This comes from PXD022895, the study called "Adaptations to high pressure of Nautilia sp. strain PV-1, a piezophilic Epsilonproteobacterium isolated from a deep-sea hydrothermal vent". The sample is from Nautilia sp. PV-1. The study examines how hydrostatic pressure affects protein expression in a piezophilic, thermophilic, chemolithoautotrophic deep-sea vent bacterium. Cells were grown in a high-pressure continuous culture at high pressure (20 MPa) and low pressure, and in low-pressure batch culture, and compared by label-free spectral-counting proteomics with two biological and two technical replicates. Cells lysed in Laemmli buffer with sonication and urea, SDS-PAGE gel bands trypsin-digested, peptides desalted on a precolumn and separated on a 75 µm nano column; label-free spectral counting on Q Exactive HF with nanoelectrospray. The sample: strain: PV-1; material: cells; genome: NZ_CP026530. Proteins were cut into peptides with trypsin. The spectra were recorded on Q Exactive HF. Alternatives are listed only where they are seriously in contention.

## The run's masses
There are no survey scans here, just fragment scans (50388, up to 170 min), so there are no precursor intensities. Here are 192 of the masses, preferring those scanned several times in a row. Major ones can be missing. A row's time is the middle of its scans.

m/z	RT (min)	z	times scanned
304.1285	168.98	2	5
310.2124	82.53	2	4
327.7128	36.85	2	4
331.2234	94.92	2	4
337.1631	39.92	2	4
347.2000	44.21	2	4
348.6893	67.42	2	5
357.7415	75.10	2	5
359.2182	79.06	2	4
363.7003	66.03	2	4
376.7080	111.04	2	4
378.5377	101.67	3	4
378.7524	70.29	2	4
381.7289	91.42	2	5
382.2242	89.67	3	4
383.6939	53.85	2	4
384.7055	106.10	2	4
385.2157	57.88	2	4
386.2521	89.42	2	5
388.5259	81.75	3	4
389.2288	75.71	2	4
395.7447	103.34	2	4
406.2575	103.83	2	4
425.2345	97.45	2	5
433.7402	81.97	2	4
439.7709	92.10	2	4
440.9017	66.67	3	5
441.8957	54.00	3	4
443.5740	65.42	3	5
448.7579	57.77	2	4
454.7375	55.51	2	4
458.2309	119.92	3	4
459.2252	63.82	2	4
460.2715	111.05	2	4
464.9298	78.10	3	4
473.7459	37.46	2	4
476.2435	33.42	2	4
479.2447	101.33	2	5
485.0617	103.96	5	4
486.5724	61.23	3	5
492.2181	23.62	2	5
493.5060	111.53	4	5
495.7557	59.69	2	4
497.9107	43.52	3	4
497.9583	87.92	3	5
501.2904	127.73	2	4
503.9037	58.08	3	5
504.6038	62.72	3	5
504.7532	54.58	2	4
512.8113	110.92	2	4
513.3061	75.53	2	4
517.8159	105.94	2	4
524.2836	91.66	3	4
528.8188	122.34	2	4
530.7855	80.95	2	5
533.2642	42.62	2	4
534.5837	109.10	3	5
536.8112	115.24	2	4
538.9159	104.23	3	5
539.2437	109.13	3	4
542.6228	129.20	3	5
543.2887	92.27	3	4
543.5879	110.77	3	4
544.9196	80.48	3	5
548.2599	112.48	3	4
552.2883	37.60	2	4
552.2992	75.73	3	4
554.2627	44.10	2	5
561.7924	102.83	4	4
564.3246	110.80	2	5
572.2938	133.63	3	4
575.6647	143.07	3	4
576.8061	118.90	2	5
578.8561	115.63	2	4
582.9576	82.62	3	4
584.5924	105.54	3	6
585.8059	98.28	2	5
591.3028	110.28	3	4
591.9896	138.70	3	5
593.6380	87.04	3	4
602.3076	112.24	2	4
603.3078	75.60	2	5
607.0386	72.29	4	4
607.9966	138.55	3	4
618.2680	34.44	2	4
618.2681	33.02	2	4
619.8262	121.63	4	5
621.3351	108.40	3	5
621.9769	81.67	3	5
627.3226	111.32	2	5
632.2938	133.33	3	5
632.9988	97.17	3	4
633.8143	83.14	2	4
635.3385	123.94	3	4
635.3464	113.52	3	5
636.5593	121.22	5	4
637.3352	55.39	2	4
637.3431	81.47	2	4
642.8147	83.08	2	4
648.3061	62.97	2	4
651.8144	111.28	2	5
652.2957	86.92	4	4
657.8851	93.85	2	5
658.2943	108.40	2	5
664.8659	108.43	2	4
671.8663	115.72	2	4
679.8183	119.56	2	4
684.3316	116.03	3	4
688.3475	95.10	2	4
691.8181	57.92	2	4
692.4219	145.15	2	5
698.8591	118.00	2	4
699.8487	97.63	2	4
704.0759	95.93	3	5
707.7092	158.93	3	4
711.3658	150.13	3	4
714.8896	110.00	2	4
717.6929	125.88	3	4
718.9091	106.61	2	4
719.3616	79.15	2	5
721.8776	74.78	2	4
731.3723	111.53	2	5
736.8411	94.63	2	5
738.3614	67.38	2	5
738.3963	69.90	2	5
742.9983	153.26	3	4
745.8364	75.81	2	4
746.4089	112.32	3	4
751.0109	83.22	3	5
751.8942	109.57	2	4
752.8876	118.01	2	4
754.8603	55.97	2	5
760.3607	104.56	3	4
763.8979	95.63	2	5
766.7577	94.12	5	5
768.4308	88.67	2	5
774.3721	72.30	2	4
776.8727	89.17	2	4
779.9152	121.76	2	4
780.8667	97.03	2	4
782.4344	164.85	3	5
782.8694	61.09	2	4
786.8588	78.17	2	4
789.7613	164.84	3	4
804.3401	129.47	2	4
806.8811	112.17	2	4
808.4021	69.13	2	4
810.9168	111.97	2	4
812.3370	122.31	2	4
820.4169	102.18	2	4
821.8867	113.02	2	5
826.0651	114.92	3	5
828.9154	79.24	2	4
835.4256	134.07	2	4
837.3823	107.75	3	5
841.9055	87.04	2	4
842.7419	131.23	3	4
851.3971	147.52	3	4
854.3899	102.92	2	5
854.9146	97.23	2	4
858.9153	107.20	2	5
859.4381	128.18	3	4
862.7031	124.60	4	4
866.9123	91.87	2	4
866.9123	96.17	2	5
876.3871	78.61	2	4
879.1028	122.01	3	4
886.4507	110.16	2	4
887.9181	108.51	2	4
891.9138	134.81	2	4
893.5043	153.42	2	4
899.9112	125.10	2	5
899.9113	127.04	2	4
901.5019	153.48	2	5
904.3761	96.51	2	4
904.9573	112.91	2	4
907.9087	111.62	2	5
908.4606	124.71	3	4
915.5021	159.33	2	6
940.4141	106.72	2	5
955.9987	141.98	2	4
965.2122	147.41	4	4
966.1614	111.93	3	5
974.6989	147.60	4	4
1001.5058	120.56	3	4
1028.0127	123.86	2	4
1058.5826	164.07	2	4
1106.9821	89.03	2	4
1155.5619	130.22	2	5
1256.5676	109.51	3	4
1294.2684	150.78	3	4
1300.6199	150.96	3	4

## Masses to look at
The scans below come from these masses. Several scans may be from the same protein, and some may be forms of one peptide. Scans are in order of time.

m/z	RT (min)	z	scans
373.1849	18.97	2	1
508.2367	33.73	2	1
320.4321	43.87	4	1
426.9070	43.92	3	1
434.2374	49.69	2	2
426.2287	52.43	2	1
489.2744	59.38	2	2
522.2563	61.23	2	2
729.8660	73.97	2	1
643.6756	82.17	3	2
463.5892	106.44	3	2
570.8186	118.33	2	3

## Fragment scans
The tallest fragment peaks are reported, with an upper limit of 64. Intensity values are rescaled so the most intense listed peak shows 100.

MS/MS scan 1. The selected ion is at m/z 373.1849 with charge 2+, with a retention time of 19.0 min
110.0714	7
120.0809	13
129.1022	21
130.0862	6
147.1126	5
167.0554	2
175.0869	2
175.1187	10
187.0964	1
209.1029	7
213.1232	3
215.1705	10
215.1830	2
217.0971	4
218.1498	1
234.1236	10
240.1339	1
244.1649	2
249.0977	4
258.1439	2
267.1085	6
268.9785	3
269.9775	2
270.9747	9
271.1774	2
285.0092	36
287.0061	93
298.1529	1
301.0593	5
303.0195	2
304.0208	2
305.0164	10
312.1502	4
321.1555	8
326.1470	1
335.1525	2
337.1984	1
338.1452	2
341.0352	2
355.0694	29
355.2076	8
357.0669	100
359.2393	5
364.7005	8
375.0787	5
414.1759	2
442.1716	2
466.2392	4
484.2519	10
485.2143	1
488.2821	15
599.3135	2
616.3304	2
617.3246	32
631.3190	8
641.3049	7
Assignment: not identified

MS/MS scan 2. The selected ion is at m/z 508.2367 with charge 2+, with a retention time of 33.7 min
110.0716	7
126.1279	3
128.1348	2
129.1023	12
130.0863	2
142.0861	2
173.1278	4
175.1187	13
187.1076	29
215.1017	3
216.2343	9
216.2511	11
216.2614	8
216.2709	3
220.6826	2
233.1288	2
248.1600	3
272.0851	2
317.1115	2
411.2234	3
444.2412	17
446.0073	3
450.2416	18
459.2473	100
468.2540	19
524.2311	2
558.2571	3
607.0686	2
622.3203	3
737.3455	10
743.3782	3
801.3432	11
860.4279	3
Assignment: unassigned

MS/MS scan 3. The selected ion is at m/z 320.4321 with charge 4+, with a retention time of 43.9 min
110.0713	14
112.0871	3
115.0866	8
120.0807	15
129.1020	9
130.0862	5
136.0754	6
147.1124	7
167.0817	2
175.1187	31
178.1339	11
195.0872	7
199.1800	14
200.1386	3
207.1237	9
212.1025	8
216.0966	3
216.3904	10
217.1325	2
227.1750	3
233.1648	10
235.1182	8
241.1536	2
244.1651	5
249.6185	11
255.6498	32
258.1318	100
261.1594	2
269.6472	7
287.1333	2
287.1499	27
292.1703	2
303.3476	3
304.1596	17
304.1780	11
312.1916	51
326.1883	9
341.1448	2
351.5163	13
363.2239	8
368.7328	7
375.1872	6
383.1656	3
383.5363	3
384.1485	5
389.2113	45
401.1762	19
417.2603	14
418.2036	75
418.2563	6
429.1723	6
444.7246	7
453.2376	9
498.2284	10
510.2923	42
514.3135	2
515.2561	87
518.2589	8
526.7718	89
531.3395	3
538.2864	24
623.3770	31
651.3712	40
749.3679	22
Assignment: IIFRPHPNER (very strong, 99%)
Peaks accounted for: 110.0713 Imm-H, 112.0871 Imm-R-17, 120.0807 Imm-F, 175.1187 y1, 199.1800 a2, 207.1237 int. PH-28, 212.1025 int. PN, 227.1750 b2, 233.1648 int. IF-28, 235.1182 int. PH, 249.6185 y4-17(2+), 258.1318 y4(2+), 261.1594 int. IF, 287.1333 y2-17, 304.1596 y2, 304.1780 int. FR, 341.1448 int. PNE, 351.5163 y8(3+), 375.1872 y6(2+), 389.2113 y9(3+), 401.1762 y3-17, 417.2603 int. IFR, 418.2036 y3, 444.7246 y7-17(2+), 453.2376 y7(2+), 498.2284 y4-17, 514.3135 int. IFRP, 515.2561 y4, 518.2589 y8-17(2+), 526.7718 y8(2+), 538.2864 int. FRPH, 749.3679 y6

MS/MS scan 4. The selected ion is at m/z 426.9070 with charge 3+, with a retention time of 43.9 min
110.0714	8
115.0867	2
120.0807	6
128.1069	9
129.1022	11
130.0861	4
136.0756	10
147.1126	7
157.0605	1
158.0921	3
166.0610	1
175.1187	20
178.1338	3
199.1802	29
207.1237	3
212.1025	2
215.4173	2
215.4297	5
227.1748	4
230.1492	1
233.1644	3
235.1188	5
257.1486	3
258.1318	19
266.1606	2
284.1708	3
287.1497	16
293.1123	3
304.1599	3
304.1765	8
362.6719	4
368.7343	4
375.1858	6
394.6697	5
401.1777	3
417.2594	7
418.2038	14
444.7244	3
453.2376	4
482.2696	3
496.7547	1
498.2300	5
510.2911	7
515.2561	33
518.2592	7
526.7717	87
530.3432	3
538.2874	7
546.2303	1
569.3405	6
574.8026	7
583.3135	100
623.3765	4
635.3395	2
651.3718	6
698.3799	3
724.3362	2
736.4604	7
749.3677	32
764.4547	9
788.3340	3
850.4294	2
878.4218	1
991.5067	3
Same neutral mass as scan 3, at another charge and at about the same time. The peaks in common include scan 3's y2, y3, y4, y4(2+), y6, y6(2+), y7(2+) and y8(2+).
Assignment: IIFRPHPNER (very strong, 99%)
Peaks accounted for: 110.0714 Imm-H, 120.0807 Imm-F, 158.0921 y1-17, 175.1187 y1, 199.1802 a2, 207.1237 int. PH-28, 212.1025 int. PN, 227.1748 b2, 235.1188 int. PH, 258.1318 y4(2+), 304.1599 y2, 304.1765 int. FR, 375.1858 y6(2+), 401.1777 y3-17, 417.2594 int. IFR, 418.2038 y3, 444.7244 y7-17(2+), 453.2376 y7(2+), 498.2300 y4-17, 515.2561 y4, 518.2592 y8-17(2+), 526.7717 y8(2+), 530.3432 b4, 538.2874 int. FRPH, 574.8026 y9-17(2+), 583.3135 y9(2+), 736.4604 a6, 749.3677 y6, 764.4547 b6

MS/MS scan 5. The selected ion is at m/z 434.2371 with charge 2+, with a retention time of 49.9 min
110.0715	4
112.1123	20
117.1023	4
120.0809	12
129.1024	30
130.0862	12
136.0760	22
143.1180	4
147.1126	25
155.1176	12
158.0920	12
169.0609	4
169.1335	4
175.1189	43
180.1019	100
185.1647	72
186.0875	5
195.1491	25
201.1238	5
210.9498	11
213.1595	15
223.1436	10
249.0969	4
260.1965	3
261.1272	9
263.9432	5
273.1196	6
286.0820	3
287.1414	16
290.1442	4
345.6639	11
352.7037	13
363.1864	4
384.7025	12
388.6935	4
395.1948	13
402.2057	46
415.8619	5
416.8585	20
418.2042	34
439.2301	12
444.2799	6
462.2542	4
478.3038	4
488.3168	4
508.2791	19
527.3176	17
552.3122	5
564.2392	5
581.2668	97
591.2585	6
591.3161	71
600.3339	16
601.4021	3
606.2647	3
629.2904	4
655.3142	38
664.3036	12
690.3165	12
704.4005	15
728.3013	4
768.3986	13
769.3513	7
Assignment: VIM(ox)LM(ox)TK (very strong, 99%)
Peaks accounted for: 129.1024 y1-18, 130.0862 y1-17, 147.1126 y1, 185.1647 a2, 195.1491 b2-18, 213.1595 b2, 352.7037 y6-64(2+), 384.7025 y6(2+), 395.1948 y3, 444.2799 y4-64, 508.2791 y4, 591.3161 y5-64, 655.3142 y5, 704.4005 y6-64, 768.3986 y6

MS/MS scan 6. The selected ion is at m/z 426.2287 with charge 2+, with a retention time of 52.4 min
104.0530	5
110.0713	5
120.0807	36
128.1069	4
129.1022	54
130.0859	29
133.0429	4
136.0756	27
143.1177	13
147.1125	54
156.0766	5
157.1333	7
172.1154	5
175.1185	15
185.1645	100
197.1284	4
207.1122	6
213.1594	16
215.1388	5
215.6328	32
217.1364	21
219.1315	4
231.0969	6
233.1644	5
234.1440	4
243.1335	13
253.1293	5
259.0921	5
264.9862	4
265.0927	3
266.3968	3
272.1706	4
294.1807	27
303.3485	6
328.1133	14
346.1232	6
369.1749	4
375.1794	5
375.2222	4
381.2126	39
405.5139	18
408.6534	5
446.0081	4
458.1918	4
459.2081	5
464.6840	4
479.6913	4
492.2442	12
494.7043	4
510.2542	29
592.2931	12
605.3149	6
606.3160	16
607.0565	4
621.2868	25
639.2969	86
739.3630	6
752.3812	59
Assignment: VLEESFK (very strong, 99%)
Peaks accounted for: 120.0807 Imm-F, 129.1022 y1-18, 130.0859 y1-17, 147.1125 y1, 185.1645 a2, 213.1594 b2, 215.1388 int. LE-28, 231.0969 int. EE-28, 243.1335 int. LE, 259.0921 int. EE, 294.1807 y2, 328.1133 int. EES-18, 346.1232 int. EES, 381.2126 y3, 459.2081 int. LEES, 492.2442 y4-18, 510.2542 y4, 621.2868 y5-18, 639.2969 y5, 752.3812 y6

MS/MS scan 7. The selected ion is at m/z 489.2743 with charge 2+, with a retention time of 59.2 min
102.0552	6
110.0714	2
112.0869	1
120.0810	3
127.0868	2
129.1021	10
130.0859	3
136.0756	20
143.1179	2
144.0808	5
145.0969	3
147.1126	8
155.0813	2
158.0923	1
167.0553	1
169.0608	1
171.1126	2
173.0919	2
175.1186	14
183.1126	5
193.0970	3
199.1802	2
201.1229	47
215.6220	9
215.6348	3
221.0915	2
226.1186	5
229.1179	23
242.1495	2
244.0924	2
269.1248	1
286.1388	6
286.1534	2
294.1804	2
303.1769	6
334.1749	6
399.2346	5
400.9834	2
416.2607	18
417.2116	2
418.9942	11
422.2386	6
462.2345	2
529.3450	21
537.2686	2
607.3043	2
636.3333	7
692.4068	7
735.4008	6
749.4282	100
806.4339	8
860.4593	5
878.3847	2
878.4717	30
Assignment: VEGYIIQR (very strong, 99%)
Peaks accounted for: 102.0552 Imm-E, 112.0869 Imm-R-17, 136.0756 Imm-Y, 158.0923 y1-17, 175.1186 y1, 193.0970 int. GY-28, 201.1229 a2, 221.0915 int. GY, 229.1179 b2, 242.1495 int. IQ, 286.1388 b3, 286.1534 y2-17, 303.1769 y2, 334.1749 int. GYI, 399.2346 y3-17, 416.2607 y3, 529.3450 y4, 692.4068 y5, 749.4282 y6, 860.4593 y7-18, 878.4717 y7

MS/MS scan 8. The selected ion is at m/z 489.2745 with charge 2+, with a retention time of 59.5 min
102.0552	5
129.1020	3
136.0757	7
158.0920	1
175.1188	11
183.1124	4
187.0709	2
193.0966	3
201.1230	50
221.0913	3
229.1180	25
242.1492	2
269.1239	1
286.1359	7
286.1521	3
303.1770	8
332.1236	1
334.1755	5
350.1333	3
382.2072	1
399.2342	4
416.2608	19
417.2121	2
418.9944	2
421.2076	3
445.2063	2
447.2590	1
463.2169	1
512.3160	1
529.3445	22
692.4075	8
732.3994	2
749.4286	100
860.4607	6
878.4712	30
Same precursor as scan 7 and at about the same time. Shared peaks include that scan's b3, y1, y2, y3, y4, y5, y6 and y7.
Assignment: VEGYIIQR (very strong, 99%)
Peaks accounted for: 102.0552 Imm-E, 136.0757 Imm-Y, 158.0920 y1-17, 175.1188 y1, 187.0709 int. EG, 193.0966 int. GY-28, 201.1230 a2, 221.0913 int. GY, 229.1180 b2, 242.1492 int. IQ, 286.1359 b3, 286.1521 y2-17, 303.1770 y2, 332.1236 int. EGY-18, 334.1755 int. GYI, 350.1333 int. EGY, 399.2342 y3-17, 416.2608 y3, 447.2590 int. GYII, 463.2169 int. EGYI, 512.3160 y4-17, 529.3445 y4, 692.4075 y5, 732.3994 y6-17, 749.4286 y6, 860.4607 y7-18, 878.4712 y7

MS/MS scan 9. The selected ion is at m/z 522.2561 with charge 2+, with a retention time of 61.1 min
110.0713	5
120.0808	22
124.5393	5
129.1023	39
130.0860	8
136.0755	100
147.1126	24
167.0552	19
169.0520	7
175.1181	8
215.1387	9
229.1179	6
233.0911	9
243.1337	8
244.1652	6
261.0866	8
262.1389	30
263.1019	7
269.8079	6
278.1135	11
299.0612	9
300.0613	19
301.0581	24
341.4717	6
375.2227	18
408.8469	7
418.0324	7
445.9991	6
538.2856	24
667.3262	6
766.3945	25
Assignment: YNVEYIDK (very strong, 99%)
Peaks accounted for: 129.1023 y1-18, 130.0860 y1-17, 136.0755 Imm-Y, 147.1126 y1, 229.1179 int. VE, 261.0866 b2-17, 262.1389 y2, 278.1135 b2, 375.2227 y3, 538.2856 y4, 667.3262 y5, 766.3945 y6

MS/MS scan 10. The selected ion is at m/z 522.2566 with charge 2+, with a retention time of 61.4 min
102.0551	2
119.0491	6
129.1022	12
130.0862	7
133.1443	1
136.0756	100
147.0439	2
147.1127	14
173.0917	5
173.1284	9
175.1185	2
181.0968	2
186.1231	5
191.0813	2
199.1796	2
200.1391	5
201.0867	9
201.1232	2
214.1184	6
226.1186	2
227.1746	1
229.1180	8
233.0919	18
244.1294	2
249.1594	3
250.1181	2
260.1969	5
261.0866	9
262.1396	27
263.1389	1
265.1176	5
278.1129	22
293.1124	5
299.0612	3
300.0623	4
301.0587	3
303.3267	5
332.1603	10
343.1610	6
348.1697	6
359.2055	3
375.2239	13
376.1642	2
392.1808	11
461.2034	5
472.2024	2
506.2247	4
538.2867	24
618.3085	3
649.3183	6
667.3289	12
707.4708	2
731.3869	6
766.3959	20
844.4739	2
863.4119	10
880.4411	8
The same precursor as scan 9 and at about the same time. Shared peaks include that scan's b2, y1, y2, y3, y4, y5 and y6.
Assignment: YNVEYIDK (very strong, 99%)
Peaks accounted for: 102.0551 Imm-E, 129.1022 y1-18, 130.0862 y1-17, 136.0756 Imm-Y, 147.1127 y1, 186.1231 int. NV-28, 201.1232 int. VE-28, 214.1184 int. NV, 229.1180 int. VE, 244.1294 y2-18, 250.1181 a2, 261.0866 b2-17, 262.1396 y2, 265.1176 int. EY-28, 278.1129 b2, 293.1124 int. EY, 343.1610 int. NVE, 375.2239 y3, 392.1808 int. VEY, 506.2247 b4, 538.2867 y4, 649.3183 y5-18, 667.3289 y5, 766.3959 y6, 863.4119 y7-17, 880.4411 y7

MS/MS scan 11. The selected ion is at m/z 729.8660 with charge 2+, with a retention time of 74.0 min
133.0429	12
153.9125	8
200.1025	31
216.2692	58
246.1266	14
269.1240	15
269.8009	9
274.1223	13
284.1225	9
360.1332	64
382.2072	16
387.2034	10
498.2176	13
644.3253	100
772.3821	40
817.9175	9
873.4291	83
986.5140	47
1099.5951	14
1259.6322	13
Assignment: AQC(cam)LLTGAPGEVDK (strong, 90%)
Peaks accounted for: 133.0429 Imm-C(cam), 200.1025 b2, 246.1266 int. C(cam)L-28, 274.1223 int. C(cam)L, 284.1225 int. PGE, 360.1332 b3, 387.2034 int. C(cam)LL, 498.2176 int. PGEVD, 644.3253 y6, 772.3821 y8, 873.4291 y9, 986.5140 y10, 1099.5951 y11, 1259.6322 y12

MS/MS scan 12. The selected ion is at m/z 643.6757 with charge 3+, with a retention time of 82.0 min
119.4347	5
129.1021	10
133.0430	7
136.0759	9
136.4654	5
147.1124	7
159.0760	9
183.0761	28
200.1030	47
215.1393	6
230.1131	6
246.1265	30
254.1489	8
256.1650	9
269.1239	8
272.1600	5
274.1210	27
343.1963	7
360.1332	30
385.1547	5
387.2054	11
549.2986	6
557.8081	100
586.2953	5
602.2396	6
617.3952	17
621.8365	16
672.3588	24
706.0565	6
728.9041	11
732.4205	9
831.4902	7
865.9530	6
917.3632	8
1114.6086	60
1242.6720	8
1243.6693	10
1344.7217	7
Relative to scan 11, this peptide measures about 470.29 Da heavier. Recurring here: scan 11's b2 and b3. Shifted by that mass: that scan's y6 to 1114.6086 (y10 here), y8 to 1242.6720 (y12 here).
Assignment: AQC(cam)LLTGAPGEVDK(me)SQLK (moderate, 75%); or AQC(cam)LLTGAPGEVD(me)KSQLK (very weak, 10%)
Peaks accounted for (first sequence): 129.1021 y1-18, 133.0430 Imm-C(cam), 147.1124 y1, 159.0760 int. TG, 183.0761 b2-17, 200.1030 b2, 215.1393 int. LT, 230.1131 int. TGA, 246.1265 int. C(cam)L-28, 254.1489 int. LTG-18, 272.1600 int. LTG, 274.1210 int. C(cam)L, 343.1963 int. LTGA, 360.1332 b3, 387.2054 int. C(cam)LL, 549.2986 y10-17(2+), 557.8081 y10(2+), 586.2953 b5, 617.3952 y5, 621.8365 y12(2+), 672.3588 y13(2+), 728.9041 y14(2+), 732.4205 y6, 831.4902 y7, 1114.6086 y10, 1242.6720 y12, 1243.6693 y12 13C

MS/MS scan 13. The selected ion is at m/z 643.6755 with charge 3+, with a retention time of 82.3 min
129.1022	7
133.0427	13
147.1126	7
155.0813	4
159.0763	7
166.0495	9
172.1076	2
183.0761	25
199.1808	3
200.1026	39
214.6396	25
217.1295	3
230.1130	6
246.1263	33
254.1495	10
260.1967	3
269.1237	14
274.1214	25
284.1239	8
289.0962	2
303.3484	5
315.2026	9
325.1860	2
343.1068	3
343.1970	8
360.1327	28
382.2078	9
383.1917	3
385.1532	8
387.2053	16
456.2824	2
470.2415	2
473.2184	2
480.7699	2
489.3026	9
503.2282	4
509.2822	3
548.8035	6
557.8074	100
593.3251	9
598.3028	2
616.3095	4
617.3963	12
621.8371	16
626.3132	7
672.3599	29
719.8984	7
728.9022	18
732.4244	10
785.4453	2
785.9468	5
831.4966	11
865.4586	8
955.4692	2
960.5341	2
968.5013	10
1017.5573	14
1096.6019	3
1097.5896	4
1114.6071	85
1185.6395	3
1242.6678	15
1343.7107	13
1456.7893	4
Assignment: AQC(cam)LLTGAPGEVDK(me)SQLK (very weak, 30%)
Peaks accounted for: 129.1022 y1-18, 133.0427 Imm-C(cam), 147.1126 y1, 155.0813 int. PG, 159.0763 int. TG, 172.1076 a2, 183.0761 b2-17, 200.1026 b2, 230.1130 int. TGA, 246.1263 int. C(cam)L-28, 260.1967 y2, 274.1214 int. C(cam)L, 284.1239 int. PGE, 289.0962 int. QC(cam), 343.1068 b3-17, 343.1970 int. LTGA, 360.1327 b3, 383.1917 int. PGEV, 387.2053 int. C(cam)LL, 473.2184 b4, 480.7699 y8(2+), 509.2822 y9(2+), 548.8035 y10-18(2+), 557.8074 y10(2+), 593.3251 y11(2+), 617.3963 y5, 621.8371 y12(2+), 672.3599 y13(2+), 719.8984 y14-18(2+), 728.9022 y14(2+), 732.4244 y6, 785.4453 y15(2+), 831.4966 y7, 865.4586 y16(2+), 960.5341 y8, 1017.5573 y9, 1096.6019 y10-18, 1097.5896 y10-17, 1114.6071 y10, 1185.6395 y11, 1242.6678 y12, 1343.7107 y13, 1456.7893 y14

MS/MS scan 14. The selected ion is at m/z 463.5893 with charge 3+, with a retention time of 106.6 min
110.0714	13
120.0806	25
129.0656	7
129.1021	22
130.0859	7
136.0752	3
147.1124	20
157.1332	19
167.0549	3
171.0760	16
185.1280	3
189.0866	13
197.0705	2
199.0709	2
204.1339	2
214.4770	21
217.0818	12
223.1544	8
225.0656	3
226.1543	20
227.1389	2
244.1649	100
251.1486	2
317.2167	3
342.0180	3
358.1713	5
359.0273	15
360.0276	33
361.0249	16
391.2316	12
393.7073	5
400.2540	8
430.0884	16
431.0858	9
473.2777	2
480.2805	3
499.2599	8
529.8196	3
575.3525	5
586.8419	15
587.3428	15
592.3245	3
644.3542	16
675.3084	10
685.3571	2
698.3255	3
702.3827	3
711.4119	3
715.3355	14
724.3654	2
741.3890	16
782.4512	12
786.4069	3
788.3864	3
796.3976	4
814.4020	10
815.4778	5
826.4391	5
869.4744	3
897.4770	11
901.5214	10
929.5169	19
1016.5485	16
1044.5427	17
Assignment: TDNIRDVIAFPK (very strong, 99%)
Peaks accounted for: 120.0806 Imm-F, 129.1021 y1-18, 130.0859 y1-17, 147.1124 y1, 189.0866 a2, 199.0709 b2-18, 217.0818 b2, 226.1543 y2-18, 227.1389 y2-17, 244.1649 y2, 358.1713 b6(2+), 391.2316 y3, 473.2777 y8(2+), 499.2599 int. DNIR, 529.8196 y9(2+), 575.3525 y5, 586.8419 y10(2+), 587.3428 y10(2+) 13C, 644.3542 y11(2+), 715.3355 b6, 786.4069 a7, 796.3976 b7-18, 814.4020 b7

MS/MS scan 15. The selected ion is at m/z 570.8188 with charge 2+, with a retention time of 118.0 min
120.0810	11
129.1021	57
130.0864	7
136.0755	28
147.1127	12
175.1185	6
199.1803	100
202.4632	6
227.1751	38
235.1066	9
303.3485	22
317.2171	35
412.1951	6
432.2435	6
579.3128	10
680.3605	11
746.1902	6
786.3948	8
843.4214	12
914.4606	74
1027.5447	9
Assignment: IIAYTFDGLK (very strong, 99%)
Peaks accounted for: 120.0810 Imm-F, 129.1021 y1-18, 130.0864 y1-17, 136.0755 Imm-Y, 147.1127 y1, 199.1803 a2, 227.1751 b2, 235.1066 int. AY, 317.2171 y3, 432.2435 y4, 579.3128 y5, 680.3605 y6, 843.4214 y7, 914.4606 y8, 1027.5447 y9

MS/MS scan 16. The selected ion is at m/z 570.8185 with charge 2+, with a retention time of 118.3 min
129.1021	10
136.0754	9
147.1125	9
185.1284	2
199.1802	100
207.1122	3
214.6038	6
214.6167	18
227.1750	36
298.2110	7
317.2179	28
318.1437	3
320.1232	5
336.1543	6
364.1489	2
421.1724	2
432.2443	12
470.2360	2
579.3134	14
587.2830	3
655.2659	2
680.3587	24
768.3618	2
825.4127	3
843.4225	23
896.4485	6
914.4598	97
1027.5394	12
The same precursor as scan 15 and at about the same time. Shared peaks include that scan's y1, y3, y4, y5, y6, y7, y8 and y9.
Assignment: IIAYTFDGLK (very strong, 99%)
Peaks accounted for: 129.1021 y1-18, 136.0754 Imm-Y, 147.1125 y1, 185.1284 int. IA, 199.1802 a2, 227.1750 b2, 298.2110 b3, 317.2179 y3, 318.1437 int. AYT-18, 320.1232 int. FDG, 336.1543 int. AYT, 364.1489 int. TFD, 421.1724 int. TFDG, 432.2443 y4, 579.3134 y5, 680.3587 y6, 825.4127 y7-18, 843.4225 y7, 896.4485 y8-18, 914.4598 y8, 1027.5394 y9

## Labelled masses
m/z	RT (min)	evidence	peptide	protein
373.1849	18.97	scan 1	no label	-
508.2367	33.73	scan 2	no label	-
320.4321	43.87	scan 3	IIFRPHPNER	Fibronectin, type III (B9L8H6)
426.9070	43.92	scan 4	IIFRPHPNER	Fibronectin, type III (B9L8H6)
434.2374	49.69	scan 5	VIM(ox)LM(ox)TK	aspS
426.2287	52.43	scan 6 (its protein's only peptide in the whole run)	VLEESFK	Thiamine-phosphate pyrophosphorylase (B9L7A7) (rests on one peptide)
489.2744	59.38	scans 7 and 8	VEGYIIQR	Fibronectin, type III (B9L8H6)
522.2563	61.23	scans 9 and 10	YNVEYIDK	Fibronectin, type III (B9L8H6)
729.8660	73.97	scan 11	AQC(cam)LLTGAPGEVDK	aspS
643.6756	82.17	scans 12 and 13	AQC(cam)LLTGAPGEVDK(me)SQLK (site uncertain)	aspS
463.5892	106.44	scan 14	TDNIRDVIAFPK	aspS
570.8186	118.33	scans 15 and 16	IIAYTFDGLK	Fibronectin, type III (B9L8H6)

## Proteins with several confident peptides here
- Scans 3, 4, 7, 8, 9, 10, 15 and 16: 4 peptides of Fibronectin, type III (NAMH_0516, B9L8H6, Nautilia profundicola). These scans cover residues 141-158, 176-183 and 195-204 of its 398 residues.
- Scans 5, 11, 12 and 14: 4 peptides of Aspartate--tRNA(Asp/Asn) ligase (aspS, B9L9Y6, Nautilia profundicola). These scans cover residues 535-553 and 557-574 of its 588 residues. Scan 13 may belong here too.